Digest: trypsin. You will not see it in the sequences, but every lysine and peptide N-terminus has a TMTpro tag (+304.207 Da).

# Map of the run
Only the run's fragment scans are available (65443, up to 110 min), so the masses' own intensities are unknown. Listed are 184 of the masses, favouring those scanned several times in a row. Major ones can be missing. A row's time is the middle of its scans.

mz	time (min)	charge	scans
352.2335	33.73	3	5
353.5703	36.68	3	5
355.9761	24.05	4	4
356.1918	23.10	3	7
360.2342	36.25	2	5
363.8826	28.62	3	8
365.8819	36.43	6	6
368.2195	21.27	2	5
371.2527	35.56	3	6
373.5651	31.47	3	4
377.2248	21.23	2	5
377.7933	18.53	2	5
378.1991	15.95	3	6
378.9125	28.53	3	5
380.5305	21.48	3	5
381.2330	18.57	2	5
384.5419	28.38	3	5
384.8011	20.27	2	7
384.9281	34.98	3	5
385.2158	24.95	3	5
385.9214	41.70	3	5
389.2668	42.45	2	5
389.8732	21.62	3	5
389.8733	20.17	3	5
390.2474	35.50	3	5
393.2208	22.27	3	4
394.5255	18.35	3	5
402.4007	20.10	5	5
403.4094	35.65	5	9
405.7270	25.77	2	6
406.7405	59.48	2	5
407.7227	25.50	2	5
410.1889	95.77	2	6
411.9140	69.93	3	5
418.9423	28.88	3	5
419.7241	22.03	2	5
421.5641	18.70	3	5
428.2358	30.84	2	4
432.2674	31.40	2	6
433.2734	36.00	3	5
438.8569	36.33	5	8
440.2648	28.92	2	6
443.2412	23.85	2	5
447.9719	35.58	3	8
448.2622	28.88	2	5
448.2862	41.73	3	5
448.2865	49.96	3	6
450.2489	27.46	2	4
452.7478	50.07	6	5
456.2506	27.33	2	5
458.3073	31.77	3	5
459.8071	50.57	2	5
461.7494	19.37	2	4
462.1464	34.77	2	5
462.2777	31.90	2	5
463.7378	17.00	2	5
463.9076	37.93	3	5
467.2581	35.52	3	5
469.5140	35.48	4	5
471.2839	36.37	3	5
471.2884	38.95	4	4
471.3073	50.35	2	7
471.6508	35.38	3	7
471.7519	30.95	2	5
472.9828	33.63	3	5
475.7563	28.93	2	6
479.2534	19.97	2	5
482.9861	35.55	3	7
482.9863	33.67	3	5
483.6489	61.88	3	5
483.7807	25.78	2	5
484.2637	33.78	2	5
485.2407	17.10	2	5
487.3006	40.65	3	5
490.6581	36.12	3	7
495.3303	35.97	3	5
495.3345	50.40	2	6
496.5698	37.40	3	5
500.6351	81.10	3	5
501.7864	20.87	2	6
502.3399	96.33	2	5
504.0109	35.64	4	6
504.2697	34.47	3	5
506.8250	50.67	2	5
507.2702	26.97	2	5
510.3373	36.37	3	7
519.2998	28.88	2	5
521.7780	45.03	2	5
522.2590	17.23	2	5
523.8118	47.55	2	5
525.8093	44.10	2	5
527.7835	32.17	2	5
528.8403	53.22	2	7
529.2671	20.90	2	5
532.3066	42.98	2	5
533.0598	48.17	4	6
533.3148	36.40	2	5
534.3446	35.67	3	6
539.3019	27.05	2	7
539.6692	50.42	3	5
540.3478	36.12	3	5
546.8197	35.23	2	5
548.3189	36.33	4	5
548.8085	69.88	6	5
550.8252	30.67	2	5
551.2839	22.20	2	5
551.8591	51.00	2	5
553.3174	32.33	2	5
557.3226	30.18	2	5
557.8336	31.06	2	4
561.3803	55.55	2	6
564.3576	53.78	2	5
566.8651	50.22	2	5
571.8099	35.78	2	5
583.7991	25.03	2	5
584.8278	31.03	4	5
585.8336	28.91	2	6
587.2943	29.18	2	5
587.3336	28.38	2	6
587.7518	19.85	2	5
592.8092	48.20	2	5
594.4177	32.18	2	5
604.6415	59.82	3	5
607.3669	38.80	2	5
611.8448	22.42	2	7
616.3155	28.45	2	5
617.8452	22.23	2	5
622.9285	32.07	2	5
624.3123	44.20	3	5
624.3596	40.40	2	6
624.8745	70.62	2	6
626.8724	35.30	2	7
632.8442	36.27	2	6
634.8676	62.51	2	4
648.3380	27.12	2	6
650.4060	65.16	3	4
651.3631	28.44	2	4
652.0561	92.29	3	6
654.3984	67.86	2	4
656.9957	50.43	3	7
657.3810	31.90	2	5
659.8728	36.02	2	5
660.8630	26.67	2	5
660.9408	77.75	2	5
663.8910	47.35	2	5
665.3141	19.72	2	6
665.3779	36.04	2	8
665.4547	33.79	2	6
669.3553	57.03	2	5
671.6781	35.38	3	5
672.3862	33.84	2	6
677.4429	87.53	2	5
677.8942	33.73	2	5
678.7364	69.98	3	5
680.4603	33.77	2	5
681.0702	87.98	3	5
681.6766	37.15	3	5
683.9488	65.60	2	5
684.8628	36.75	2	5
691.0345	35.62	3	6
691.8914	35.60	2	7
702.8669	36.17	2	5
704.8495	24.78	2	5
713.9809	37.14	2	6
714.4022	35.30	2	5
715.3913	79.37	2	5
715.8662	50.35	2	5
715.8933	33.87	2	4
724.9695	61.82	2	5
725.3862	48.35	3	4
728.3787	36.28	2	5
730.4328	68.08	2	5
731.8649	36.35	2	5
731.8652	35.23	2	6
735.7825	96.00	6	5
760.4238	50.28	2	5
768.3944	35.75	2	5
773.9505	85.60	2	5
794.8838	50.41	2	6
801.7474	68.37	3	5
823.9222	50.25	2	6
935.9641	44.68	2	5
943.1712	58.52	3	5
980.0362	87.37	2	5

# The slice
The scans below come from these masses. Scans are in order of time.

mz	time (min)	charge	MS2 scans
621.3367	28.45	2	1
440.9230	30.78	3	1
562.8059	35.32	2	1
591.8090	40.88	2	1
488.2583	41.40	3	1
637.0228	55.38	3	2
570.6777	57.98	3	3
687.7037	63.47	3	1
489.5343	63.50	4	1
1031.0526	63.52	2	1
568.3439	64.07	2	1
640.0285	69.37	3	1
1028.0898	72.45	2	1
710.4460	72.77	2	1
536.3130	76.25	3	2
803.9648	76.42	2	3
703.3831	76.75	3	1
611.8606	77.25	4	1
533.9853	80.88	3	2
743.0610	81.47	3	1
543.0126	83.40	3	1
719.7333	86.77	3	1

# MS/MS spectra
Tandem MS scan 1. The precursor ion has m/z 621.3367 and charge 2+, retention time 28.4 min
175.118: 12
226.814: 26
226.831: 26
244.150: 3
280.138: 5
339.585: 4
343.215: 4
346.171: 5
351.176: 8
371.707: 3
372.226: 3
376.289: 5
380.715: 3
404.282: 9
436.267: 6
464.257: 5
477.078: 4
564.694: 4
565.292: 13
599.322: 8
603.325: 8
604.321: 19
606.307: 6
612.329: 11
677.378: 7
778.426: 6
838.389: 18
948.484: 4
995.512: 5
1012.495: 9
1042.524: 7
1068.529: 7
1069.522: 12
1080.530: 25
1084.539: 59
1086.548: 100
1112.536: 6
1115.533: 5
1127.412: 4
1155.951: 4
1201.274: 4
Possible sequences:
1. VGSETTSTR - 0.95
Peaks accounted for: y1 (175.118) | y3-NH3 (346.171) | a1 (376.289) | b1 (404.282) | y5 (565.292) | p-H2O²⁺ (612.329) | b4 (677.378) | b5 (778.426) | y8 (838.389)

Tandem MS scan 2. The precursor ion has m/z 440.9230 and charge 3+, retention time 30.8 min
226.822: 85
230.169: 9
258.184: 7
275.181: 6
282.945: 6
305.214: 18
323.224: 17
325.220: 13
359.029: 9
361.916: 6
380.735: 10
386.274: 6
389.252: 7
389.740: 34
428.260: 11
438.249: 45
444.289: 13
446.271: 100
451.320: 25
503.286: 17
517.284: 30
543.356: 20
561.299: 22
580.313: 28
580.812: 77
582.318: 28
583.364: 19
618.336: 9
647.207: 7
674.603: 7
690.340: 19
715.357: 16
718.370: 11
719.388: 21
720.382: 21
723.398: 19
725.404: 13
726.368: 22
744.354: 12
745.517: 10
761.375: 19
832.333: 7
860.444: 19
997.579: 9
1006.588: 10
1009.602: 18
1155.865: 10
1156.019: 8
Possible sequences:
1. RVAEN[Deamidated]GTIR - 0.99
Peaks accounted for: whole tag (305.214) | b4²⁺ (380.735) | y3 (389.252) | y4-H2O (428.260) | b5²⁺ (438.249) | y4 (446.271) | b7²⁺ (517.284) | b2-NH3 (543.356) | y5 (561.299) | y6 (690.340) | y7-NH3 (744.354) | y7 (761.375) | y8 (860.444)

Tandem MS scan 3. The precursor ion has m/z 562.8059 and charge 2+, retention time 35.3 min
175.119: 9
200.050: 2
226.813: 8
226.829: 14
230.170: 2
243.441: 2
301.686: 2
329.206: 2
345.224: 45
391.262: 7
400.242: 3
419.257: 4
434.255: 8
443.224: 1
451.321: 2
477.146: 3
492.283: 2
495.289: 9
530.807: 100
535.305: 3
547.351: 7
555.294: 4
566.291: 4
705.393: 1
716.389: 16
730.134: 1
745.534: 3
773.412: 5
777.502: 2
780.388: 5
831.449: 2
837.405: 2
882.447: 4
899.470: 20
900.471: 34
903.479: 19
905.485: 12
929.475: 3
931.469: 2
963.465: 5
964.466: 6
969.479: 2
Possible sequences:
1. NM[Oxidation]VDGIR - 0.95
Peaks accounted for: y1 (175.119) | y3 (345.224) | a1 (391.262) | b1 (419.257) | y4-NH3 (443.224) | p-CH4SO²⁺ (530.807) | b2 (566.291) | b4-CH4SO (716.389) | b5-CH4SO (773.412) | b4 (780.388) | b5 (837.405)

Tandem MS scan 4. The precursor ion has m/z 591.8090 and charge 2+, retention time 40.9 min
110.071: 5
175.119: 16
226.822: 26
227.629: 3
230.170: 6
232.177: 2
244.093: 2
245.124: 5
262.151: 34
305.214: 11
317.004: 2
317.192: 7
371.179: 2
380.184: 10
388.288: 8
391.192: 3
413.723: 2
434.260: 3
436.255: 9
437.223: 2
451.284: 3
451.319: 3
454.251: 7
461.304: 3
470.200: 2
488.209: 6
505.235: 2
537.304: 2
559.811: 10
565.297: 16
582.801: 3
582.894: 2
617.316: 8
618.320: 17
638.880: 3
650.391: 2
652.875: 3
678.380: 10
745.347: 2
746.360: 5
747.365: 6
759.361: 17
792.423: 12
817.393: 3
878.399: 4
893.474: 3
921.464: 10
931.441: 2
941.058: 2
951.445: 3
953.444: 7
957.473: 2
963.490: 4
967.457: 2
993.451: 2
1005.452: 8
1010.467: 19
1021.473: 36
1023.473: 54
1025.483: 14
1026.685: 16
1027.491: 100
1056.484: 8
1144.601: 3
Possible sequences:
1. MEINESR - 0.99
Peaks accounted for: y1 (175.119) | y2-NH3 (245.124) | y2 (262.151) | whole tag (305.214) | y3 (391.192) | b1 (436.255) | y4-NH3 (488.209) | y4 (505.235) | a2 (537.304) | b2 (565.297) | p-H2O²⁺ (582.801) | y5 (618.320) | a3 (650.391) | b3 (678.380) | y6 (747.365) | b4 (792.423) | a5 (893.474) | b5 (921.464)

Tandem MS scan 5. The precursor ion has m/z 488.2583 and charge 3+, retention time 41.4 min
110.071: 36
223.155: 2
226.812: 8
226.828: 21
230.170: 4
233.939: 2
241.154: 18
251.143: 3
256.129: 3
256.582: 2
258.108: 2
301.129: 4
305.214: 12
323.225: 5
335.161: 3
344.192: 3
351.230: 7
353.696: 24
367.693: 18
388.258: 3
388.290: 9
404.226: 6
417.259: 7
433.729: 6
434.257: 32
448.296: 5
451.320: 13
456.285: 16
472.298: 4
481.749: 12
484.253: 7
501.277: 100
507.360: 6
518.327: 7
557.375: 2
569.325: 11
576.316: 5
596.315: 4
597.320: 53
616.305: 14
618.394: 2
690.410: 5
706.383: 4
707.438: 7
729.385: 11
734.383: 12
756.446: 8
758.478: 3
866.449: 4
Possible sequences:
1. Q[Deamidated]YHIDPSAAR - 0.99
Peaks accounted for: imm. H (110.071) | y5²⁺ (251.143) | internal PSA (256.129) | internal YH (301.129) | whole tag (305.214) | b3²⁺ (367.693) | y4 (404.226) | y8²⁺ (433.729) | b1 (434.257) | b5²⁺ (481.749) | y5-NH3 (484.253) | y5 (501.277) | a2 (569.325) | b2 (597.320) | y6 (616.305) | a3 (706.383) | y7 (729.385) | b3 (734.383) | y8 (866.449)

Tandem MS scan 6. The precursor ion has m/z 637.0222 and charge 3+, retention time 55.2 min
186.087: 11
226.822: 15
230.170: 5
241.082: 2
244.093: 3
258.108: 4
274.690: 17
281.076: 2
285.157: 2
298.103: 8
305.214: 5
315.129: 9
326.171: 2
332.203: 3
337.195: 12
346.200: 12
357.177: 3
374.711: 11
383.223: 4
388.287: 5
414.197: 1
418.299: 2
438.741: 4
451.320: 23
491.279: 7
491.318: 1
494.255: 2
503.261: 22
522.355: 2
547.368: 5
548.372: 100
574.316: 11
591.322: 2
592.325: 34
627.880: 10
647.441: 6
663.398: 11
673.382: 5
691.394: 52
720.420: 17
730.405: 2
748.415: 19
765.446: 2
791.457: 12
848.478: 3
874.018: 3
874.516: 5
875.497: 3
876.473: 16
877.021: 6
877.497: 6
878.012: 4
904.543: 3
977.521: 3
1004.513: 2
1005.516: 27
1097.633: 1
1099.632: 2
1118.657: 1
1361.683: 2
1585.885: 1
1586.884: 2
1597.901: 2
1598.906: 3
Possible sequences:
1. GETVGQELAGN[Deamidated]PK - 0.99
Peaks accounted for: internal GQ (186.087) | internal AGN[Deamidated] (244.093) | internal QE (258.108) | y2²⁺ (274.690) | internal VGQ (285.157) | whole tag (305.214) | internal GQE (315.129) | y3²⁺ (332.203) | internal LAGN[Deamidated] (357.177) | internal VGQE (414.197) | y1 (451.320) | b2 (491.279) | y2 (548.372) | b3-H2O (574.316) | b3 (592.325) | y3 (663.398) | b4-H2O (673.382) | b4 (691.394) | y4 (720.420) | b5-H2O (730.405) | b5 (748.415) | y5 (791.457) | a6 (848.478) | b6 (876.473) | y6 (904.543) | a7 (977.521) | b7 (1005.516) | b11 (1361.683)

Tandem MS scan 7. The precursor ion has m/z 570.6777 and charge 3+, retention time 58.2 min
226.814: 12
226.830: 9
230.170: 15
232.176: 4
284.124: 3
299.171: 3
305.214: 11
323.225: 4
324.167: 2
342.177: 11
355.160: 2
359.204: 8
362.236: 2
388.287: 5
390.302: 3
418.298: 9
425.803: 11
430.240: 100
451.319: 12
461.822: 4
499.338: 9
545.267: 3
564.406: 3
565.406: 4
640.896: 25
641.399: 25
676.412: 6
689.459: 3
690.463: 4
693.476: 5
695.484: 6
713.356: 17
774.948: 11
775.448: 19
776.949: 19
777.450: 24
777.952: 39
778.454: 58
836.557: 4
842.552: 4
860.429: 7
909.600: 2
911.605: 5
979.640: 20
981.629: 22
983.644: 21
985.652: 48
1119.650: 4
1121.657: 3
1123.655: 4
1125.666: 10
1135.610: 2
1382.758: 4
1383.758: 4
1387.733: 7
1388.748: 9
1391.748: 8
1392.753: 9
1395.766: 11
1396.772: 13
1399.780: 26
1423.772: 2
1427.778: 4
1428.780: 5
Possible sequences:
1. LKFPADAPSR - 0.99
Peaks accounted for: internal PAD (284.124) | whole tag (305.214) | y3-NH3 (342.177) | internal PADA (355.160) | y3 (359.204) | a1 (390.302) | b1 (418.298) | b2²⁺ (425.803) | y4 (430.240) | b3²⁺ (499.338) | y5 (545.267) | b6²⁺ (640.896) | b6²⁺ iso1 (641.399) | b7²⁺ (676.412) | y7 (713.356) | y8 (860.429)

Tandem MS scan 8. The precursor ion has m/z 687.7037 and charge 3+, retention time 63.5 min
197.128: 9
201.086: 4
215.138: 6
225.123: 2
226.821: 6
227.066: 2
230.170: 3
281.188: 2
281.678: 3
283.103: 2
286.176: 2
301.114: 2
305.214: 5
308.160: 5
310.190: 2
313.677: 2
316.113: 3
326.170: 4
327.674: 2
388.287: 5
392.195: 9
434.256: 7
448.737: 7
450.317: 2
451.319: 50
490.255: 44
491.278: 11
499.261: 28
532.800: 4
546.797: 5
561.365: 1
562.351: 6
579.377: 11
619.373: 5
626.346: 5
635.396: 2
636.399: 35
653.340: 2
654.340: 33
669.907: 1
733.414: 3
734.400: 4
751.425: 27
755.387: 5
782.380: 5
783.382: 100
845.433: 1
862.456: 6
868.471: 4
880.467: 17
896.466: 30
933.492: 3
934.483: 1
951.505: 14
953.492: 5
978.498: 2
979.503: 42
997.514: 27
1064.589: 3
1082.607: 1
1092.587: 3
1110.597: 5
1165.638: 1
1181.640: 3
Possible sequences:
1. EGYEITLAEDGQK - 0.99
Peaks accounted for: internal IT-H2O (197.128) | internal AE (201.086) | internal IT (215.138) | y2-NH3²⁺ (281.678) | internal TLA (286.176) | internal DGQ (301.114) | whole tag (305.214) | y3-NH3²⁺ (310.190) | internal AED (316.113) | b1 (434.256) | y1 (451.319) | b2 (491.278) | y7²⁺ (532.800) | y2-H2O (561.365) | y2-NH3 (562.351) | y2 (579.377) | y3-NH3 (619.373) | a3 (626.346) | y3 (636.399) | b3 (654.340) | y4-H2O (733.414) | y4-NH3 (734.400) | y4 (751.425) | a4 (755.387) | b4 (783.382) | y5-H2O (862.456) | a5 (868.471) | y5 (880.467) | b5 (896.466) | y6-H2O (933.492) | y6-NH3 (934.483) | y6 (951.505) | b6-H2O (979.503) | b6 (997.514) | y7 (1064.589) | a7 (1082.607) | b7-H2O (1092.587) | b7 (1110.597) | y8 (1165.638) | b8 (1181.640)

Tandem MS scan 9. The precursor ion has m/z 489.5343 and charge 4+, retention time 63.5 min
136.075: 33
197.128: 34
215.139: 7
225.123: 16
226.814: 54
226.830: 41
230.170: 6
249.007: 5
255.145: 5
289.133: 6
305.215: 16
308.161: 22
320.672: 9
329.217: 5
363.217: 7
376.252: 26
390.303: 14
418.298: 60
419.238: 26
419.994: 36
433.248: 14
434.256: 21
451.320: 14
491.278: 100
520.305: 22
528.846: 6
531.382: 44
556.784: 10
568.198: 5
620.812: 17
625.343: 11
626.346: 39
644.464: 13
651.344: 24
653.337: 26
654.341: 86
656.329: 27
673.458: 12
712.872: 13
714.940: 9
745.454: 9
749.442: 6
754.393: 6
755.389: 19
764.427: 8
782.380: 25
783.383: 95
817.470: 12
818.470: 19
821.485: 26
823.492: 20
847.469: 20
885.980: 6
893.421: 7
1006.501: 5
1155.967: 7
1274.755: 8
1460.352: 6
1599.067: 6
Possible sequences:
1. LLLAQGRHEVDFPR - 0.95
Peaks accounted for: y2-NH3 (255.145) | whole tag (305.215) | a1 (390.303) | b1 (418.298) | y3 (419.238) | b7²⁺ (528.846) | b2 (531.382) | y9²⁺ (556.784) | y10²⁺ (620.812) | b3 (644.464) | y11²⁺ (656.329) | y12²⁺ (712.872)

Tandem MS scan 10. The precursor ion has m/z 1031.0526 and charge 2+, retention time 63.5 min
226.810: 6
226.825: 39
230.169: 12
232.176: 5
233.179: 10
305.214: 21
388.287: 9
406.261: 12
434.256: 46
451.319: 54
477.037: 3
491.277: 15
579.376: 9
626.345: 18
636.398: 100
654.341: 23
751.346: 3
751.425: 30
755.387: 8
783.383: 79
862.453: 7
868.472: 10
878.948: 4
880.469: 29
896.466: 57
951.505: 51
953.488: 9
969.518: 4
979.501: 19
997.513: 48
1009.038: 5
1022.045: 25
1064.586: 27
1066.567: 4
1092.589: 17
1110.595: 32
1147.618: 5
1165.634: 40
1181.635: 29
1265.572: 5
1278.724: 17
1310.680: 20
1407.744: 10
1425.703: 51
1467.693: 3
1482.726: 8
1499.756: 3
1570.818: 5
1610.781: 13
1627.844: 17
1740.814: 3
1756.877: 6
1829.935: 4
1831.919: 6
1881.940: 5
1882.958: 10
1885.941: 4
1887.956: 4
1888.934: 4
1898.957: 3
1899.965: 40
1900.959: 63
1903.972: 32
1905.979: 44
The same neutral mass as scan 8, in a different charge state and at about the same time. The peaks in common include that scan's y1, y2, y3, y4, y5, y6, y7 and y8.
Possible sequences:
1. EGYEITLAEDGQK - 0.99
Peaks accounted for: whole tag (305.214) | a1 (406.261) | b1 (434.256) | y1 (451.319) | b2 (491.277) | y2 (579.376) | a3 (626.345) | y3 (636.398) | b3 (654.341) | y4 (751.425) | a4 (755.387) | b4 (783.383) | y5-H2O (862.453) | a5 (868.472) | y5 (880.469) | b5 (896.466) | y6 (951.505) | a6 (969.518) | b6-H2O (979.501) | b6 (997.513) | p-H2O²⁺ (1022.045) | y7 (1064.586) | b7-H2O (1092.589) | b7 (1110.595) | y8-H2O (1147.618) | y8 (1165.634) | b8 (1181.635) | y9 (1278.724) | b9 (1310.680) | b10 (1425.703) | b11 (1482.726) | y11 (1570.818) | b12 (1610.781) | y12 (1627.844)

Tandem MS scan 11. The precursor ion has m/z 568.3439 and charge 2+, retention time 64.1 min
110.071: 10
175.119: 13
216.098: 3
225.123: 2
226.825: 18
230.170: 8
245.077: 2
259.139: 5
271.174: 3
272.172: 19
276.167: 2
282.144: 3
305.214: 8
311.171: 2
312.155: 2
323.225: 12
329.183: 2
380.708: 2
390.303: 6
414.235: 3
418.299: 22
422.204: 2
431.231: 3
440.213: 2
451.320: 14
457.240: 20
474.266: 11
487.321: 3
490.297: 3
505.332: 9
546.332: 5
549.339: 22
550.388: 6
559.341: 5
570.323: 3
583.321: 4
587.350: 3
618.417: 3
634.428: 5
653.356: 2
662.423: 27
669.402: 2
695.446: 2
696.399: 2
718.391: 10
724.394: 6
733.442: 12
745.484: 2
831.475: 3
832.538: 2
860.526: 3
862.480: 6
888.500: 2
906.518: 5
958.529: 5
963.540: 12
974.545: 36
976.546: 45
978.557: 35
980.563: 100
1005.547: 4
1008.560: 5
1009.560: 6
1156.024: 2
Possible sequences:
1. LMLPTTR - 0.95
Peaks accounted for: y1 (175.119) | y2-NH3 (259.139) | y2 (276.167) | whole tag (305.214) | a1 (390.303) | b1 (418.299) | y4-NH3 (457.240) | y4 (474.266) | b2 (549.339) | p-H2O²⁺ (559.341) | y5-NH3 (570.323) | y5 (587.350) | a3 (634.428) | b3 (662.423) | y6 (718.391) | b5 (860.526)

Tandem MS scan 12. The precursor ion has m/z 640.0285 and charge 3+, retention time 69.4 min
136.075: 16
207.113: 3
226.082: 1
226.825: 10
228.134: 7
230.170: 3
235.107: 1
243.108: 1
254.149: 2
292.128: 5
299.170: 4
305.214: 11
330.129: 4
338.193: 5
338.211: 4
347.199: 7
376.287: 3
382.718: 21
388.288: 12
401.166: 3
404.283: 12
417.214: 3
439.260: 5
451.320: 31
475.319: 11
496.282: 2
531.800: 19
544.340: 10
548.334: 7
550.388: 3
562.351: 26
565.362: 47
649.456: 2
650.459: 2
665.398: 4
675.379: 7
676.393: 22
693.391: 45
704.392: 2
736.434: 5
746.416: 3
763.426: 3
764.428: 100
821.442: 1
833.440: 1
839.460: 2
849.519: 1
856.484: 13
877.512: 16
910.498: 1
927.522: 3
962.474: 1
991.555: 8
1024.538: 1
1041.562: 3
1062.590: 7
Possible sequences:
1. VASMAINAYQNK - 0.99
Peaks accounted for: imm. Y (136.075) | internal AY-CO (207.113) | internal IN (228.134) | internal AY (235.107) | internal QN (243.108) | internal YQ (292.128) | internal AIN (299.170) | whole tag (305.214) | a1 (376.287) | b1 (404.283) | y1 (451.320) | b2 (475.319) | b3-H2O (544.340) | y2-NH3 (548.334) | b3 (562.351) | y2 (565.362) | a4 (665.398) | b4-H2O (675.379) | y3-NH3 (676.393) | b4 (693.391) | a5 (736.434) | b5-H2O (746.416) | b5 (764.428) | y4-NH3 (839.460) | a6 (849.519) | y4 (856.484) | b6 (877.512) | y5-NH3 (910.498) | y5 (927.522) | b7 (991.555) | y6-NH3 (1024.538) | y6 (1041.562) | b8 (1062.590)

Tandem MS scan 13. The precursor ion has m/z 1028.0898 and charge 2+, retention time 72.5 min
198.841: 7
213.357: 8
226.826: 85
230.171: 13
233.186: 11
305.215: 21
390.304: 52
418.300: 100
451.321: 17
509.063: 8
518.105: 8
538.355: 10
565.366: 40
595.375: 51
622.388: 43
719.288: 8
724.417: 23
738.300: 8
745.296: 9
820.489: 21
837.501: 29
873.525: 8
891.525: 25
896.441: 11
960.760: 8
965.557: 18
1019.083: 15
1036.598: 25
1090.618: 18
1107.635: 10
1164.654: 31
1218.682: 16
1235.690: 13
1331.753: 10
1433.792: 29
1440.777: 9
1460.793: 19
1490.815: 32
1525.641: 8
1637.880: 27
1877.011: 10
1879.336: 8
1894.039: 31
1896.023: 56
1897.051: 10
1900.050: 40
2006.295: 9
Possible sequences:
1. IFGPTAGAAQLEGSK - 0.99
Peaks accounted for: whole tag (305.215) | a1 (390.304) | b1 (418.300) | y1 (451.321) | y2 (538.355) | b2 (565.366) | y3 (595.375) | b3 (622.388) | y4 (724.417) | b5 (820.489) | y5 (837.501) | b6 (891.525) | y6 (965.557) | p-H2O²⁺ (1019.083) | y7 (1036.598) | b9 (1090.618) | y8 (1107.635) | y9 (1164.654) | b10 (1218.682) | y10 (1235.690) | b11 (1331.753) | y12 (1433.792) | b12 (1460.793) | y13 (1490.815) | y14 (1637.880)

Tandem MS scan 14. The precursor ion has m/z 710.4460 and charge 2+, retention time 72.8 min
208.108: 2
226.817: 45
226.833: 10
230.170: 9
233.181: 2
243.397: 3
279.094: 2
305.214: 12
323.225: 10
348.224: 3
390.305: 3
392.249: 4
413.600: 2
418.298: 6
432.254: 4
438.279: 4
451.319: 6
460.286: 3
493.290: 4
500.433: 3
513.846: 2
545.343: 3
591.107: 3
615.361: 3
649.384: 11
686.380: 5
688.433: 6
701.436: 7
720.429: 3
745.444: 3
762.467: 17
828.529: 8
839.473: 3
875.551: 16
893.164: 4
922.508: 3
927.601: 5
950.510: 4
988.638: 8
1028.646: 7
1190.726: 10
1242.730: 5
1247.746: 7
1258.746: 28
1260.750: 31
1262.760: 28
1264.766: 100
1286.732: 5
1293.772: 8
Possible sequences:
1. STVGIILVTGR - 0.99
Peaks accounted for: whole tag (305.214) | b1 (392.249) | y4 (432.254) | b2 (493.290) | y5 (545.343) | b4 (649.384) | p-H2O²⁺ (701.436) | b5 (762.467) | y8 (828.529) | b6 (875.551) | y9 (927.601) | b7 (988.638) | y10 (1028.646)

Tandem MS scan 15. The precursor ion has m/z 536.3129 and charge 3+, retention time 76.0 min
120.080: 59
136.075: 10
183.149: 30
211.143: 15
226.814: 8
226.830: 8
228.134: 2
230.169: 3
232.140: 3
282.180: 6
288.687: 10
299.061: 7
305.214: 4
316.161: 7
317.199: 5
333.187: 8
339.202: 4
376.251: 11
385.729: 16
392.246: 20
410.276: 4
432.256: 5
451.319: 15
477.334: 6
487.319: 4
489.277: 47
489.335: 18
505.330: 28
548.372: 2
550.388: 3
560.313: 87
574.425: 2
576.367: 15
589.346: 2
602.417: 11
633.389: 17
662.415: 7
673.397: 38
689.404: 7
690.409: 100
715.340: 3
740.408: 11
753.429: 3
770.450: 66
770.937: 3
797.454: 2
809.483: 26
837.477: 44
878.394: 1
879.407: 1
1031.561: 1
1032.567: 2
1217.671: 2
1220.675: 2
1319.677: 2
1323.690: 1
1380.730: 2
Possible sequences:
1. SIAGGFPLAGVTGR - 0.99
Peaks accounted for: imm. F (120.080) | internal PL-CO (183.149) | internal PL (211.143) | internal AGV (228.134) | y2 (232.140) | internal PLA (282.180) | whole tag (305.214) | y3-NH3 (316.161) | y3 (333.187) | internal PLAG (339.202) | y8²⁺ (385.729) | b1 (392.246) | y4 (432.256) | a2 (477.334) | b2-H2O (487.319) | y5 (489.277) | b2 (505.330) | a3 (548.372) | y6 (560.313) | b3 (576.367) | b4 (633.389) | a5 (662.415) | y7 (673.397) | b5 (690.409) | y8-NH3 (753.429) | y8 (770.450) | a6 (809.483) | b6 (837.477) | y11 (1031.561)

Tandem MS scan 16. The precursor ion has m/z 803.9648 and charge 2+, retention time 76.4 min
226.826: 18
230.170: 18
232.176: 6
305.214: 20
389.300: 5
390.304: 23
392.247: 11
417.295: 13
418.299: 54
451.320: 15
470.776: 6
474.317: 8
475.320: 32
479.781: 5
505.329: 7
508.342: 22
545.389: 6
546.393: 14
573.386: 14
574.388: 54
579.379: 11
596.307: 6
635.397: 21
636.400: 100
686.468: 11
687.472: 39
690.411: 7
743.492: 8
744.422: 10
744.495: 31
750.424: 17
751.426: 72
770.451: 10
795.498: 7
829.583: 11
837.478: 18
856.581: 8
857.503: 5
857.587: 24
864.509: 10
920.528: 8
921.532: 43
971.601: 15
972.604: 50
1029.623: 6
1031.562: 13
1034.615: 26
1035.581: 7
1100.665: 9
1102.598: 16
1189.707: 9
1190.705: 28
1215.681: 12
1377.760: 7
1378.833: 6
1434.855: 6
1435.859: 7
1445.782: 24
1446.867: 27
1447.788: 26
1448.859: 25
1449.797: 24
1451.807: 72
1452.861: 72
Same neutral mass as scan 15, in a different charge state and at about the same time. Recurring here: scan 15's b1, b2, b5, b6, y8 and y11.
Possible sequences:
1. SIAGGFPLAGVTGR - 0.90
Peaks accounted for: whole tag (305.214) | b1 (392.247) | b2 (505.329) | b5 (690.411) | y8 (770.451) | b6 (837.478) | y11 (1031.562) | y12 (1102.598) | y13 (1215.681)

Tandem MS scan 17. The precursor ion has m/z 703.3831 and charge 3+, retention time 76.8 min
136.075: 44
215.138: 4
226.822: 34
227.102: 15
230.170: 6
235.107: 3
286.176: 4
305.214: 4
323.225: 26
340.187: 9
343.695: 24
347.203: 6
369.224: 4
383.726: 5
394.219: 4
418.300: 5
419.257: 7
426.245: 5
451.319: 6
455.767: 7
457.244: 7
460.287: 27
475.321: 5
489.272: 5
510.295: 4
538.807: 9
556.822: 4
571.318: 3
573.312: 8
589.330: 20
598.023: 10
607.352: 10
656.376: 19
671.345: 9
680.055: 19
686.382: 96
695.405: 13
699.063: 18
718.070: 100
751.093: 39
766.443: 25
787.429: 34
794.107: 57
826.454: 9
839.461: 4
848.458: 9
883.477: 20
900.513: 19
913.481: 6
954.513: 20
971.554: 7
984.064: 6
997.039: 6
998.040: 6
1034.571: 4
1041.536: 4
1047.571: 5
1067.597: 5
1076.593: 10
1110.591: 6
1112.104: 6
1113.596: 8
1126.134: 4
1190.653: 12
Possible sequences:
1. LGYGAM[Oxidation]QLAGPGVFGPPR - 0.99
Peaks accounted for: imm. Y (136.075) | whole tag (305.214) | y3 (369.224) | b1 (418.300) | y4 (426.245) | b2 (475.321) | y5 (573.312) | b4 (695.405) | b5 (766.443) | y8 (826.454) | y9 (883.477) | b6 (913.481) | y10 (954.513) | b7 (1041.536) | y11 (1067.597)

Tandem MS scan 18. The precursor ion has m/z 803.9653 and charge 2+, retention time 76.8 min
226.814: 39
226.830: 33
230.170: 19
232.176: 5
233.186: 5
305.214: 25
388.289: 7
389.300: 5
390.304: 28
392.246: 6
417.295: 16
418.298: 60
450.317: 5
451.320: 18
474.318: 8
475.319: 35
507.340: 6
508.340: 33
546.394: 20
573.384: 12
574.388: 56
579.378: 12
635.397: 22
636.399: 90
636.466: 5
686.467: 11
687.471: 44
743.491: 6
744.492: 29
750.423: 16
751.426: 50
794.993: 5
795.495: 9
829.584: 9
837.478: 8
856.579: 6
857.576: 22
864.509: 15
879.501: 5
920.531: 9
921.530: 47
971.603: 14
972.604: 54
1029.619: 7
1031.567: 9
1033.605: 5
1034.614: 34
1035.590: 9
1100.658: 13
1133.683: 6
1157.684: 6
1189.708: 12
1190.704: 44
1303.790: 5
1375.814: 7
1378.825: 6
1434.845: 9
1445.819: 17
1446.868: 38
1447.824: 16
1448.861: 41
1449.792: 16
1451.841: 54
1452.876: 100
Same neutral mass as scan 15, in a different charge state. Recurring here: that scan's b1, b6 and y11.
Possible sequences:
1. SIAGGFPLAGVTGR - 0.90
Peaks accounted for: whole tag (305.214) | b1 (392.246) | b6 (837.478) | b8-H2O (1029.619) | y11 (1031.567) | b9-H2O (1100.658) | b10-H2O (1157.684) | b12 (1375.814)

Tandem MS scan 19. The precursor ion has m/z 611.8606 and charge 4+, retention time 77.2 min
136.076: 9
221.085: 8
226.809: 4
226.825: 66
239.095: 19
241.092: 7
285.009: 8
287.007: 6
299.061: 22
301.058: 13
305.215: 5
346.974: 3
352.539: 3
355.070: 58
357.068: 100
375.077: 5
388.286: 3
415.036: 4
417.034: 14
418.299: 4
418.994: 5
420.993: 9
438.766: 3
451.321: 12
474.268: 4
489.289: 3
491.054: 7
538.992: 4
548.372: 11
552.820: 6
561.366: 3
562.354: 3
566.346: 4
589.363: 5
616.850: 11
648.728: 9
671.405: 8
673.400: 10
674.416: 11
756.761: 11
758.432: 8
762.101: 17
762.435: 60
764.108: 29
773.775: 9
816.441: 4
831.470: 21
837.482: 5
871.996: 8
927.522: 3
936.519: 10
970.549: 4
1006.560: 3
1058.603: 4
Possible sequences: no peptide assigned

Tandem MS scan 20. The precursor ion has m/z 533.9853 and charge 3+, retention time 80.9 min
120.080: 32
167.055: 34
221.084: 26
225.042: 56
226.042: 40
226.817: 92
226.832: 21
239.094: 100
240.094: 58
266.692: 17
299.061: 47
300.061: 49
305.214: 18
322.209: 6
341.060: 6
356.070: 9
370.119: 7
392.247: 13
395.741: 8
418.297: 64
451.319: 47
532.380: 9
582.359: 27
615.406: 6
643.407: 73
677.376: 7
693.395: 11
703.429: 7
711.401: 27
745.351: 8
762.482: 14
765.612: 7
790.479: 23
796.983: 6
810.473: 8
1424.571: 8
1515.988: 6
Possible sequences:
1. LPQFVEMK - 0.99
Peaks accounted for: imm. F (120.080) | whole tag (305.214) | b1 (418.297) | y1 (451.319) | y2 (582.359) | b3 (643.407) | y3-H2O (693.395) | y3 (711.401) | a4 (762.482) | b4 (790.479) | y4 (810.473)

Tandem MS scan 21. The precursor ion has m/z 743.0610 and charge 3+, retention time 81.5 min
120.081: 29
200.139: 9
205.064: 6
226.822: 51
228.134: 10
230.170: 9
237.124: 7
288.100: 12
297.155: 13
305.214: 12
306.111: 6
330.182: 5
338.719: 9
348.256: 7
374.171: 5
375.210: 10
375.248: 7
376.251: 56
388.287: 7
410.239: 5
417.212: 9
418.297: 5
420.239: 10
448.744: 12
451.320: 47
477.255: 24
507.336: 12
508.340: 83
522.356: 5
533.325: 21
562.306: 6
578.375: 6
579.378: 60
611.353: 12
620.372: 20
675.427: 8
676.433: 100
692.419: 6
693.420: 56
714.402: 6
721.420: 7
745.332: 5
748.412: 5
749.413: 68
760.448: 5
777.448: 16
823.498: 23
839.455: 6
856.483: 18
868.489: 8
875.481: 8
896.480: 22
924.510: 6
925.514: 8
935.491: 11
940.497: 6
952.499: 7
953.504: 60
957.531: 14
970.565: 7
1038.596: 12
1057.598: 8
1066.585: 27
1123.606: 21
Possible sequences:
1. APFEFGLGM[Oxidation]TYNAGK - 0.99
Peaks accounted for: imm. F (120.081) | internal GM[Oxidation] (205.064) | internal GLG (228.134) | internal GM[Oxidation]T-H2O (288.100) | whole tag (305.214) | internal GM[Oxidation]T (306.111) | a1 (348.256) | internal PFE (374.171) | b1 (376.251) | y1 (451.320) | y2 (508.340) | y3 (579.378) | b3 (620.372) | y4 (693.420) | a4 (721.420) | b4 (749.413) | y5-NH3 (839.455) | y5 (856.483) | a5 (868.489) | b5 (896.480) | a6 (925.514) | b6-H2O (935.491) | y6-NH3 (940.497) | b6 (953.504) | y6 (957.531) | a7 (1038.596) | b7 (1066.585) | b8 (1123.606)

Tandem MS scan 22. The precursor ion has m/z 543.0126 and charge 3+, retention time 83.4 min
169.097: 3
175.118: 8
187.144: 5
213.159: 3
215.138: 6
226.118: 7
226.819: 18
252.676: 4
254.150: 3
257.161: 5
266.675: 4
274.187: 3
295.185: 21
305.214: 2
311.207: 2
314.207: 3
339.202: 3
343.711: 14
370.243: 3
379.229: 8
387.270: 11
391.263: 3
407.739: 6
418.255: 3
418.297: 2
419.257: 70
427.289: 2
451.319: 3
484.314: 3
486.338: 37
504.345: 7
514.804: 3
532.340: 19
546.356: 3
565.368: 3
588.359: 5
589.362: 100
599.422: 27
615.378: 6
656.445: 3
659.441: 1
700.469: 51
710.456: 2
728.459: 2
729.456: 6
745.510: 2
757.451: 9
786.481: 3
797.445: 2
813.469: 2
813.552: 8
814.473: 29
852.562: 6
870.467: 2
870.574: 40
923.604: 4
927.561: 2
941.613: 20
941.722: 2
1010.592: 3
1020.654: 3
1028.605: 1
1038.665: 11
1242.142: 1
Possible sequences:
1. NIGPAGLTIVIVR - 0.99
Peaks accounted for: internal PA (169.097) | y1 (175.118) | internal LT-CO (187.144) | internal IV (213.159) | internal LT (215.138) | internal GPA (226.118) | y2-NH3 (257.161) | y2 (274.187) | whole tag (305.214) | internal TIV (314.207) | internal IGPA (339.202) | y3-NH3 (370.243) | y3 (387.270) | a1 (391.263) | b1 (419.257) | internal LTIV (427.289) | y4 (486.338) | a2 (504.345) | b2 (532.340) | b3 (589.362) | y5 (599.422) | y6 (700.469) | a5 (729.456) | b5 (757.451) | a6 (786.481) | b6-NH3 (797.445) | y7 (813.552) | b6 (814.473) | y8-H2O (852.562) | y8 (870.574) | y9-H2O (923.604) | b7 (927.561) | y9 (941.613) | b8-H2O (1010.592) | y10-H2O (1020.654) | b8 (1028.605) | y10 (1038.665)

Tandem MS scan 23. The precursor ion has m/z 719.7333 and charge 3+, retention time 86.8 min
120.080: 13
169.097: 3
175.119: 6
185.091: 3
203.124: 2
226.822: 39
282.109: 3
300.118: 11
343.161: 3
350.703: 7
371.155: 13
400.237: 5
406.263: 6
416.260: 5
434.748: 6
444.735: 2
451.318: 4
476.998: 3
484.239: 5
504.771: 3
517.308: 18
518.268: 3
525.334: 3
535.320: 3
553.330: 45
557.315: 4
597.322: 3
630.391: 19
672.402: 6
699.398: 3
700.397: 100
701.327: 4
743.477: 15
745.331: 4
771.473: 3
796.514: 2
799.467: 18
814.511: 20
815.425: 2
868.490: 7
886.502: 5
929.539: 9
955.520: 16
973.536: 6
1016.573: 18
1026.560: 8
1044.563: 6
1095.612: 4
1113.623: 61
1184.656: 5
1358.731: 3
Possible sequences:
1. TFFVSSAPSDALLTQLR - 0.99
Peaks accounted for: imm. F (120.080) | internal AP (169.097) | y1 (175.119) | internal PS (185.091) | internal PSD-H2O (282.109) | internal PSD (300.118) | internal SSAP (343.161) | internal APSD (371.155) | b1 (406.263) | y3 (416.260) | internal PSDAL (484.239) | y4 (517.308) | a2 (525.334) | b2-H2O (535.320) | b2 (553.330) | y10²⁺ (557.315) | internal PSDALL (597.322) | y5 (630.391) | a3 (672.402) | b3 (700.397) | y6 (743.477) | a4 (771.473) | b4 (799.467) | y7 (814.511) | b5-H2O (868.490) | b5 (886.502) | y8 (929.539) | b6-H2O (955.520) | b6 (973.536) | y9 (1016.573) | b7-H2O (1026.560) | b7 (1044.563) | y10-H2O (1095.612) | y10 (1113.623) | y11 (1184.656) | y13 (1358.731)

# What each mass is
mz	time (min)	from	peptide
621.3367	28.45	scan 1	VGSETTSTR
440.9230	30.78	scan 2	RVAEN[Deamidated]GTIR
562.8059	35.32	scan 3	NM[Oxidation]VDGIR
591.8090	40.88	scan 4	MEINESR
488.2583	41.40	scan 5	Q[Deamidated]YHIDPSAAR
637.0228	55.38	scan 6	GETVGQELAGN[Deamidated]PK
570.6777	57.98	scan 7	LKFPADAPSR
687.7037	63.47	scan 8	EGYEITLAEDGQK
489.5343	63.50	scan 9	LLLAQGRHEVDFPR
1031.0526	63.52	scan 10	EGYEITLAEDGQK
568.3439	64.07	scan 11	LMLPTTR
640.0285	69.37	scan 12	VASMAINAYQNK
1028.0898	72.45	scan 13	IFGPTAGAAQLEGSK
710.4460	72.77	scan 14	STVGIILVTGR
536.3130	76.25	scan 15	SIAGGFPLAGVTGR
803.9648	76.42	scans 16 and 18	SIAGGFPLAGVTGR
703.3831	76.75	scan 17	LGYGAM[Oxidation]QLAGPGVFGPPR
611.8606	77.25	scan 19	unassigned
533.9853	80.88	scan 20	LPQFVEMK
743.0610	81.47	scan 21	APFEFGLGM[Oxidation]TYNAGK
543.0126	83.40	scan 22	NIGPAGLTIVIVR
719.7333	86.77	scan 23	TFFVSSAPSDALLTQLR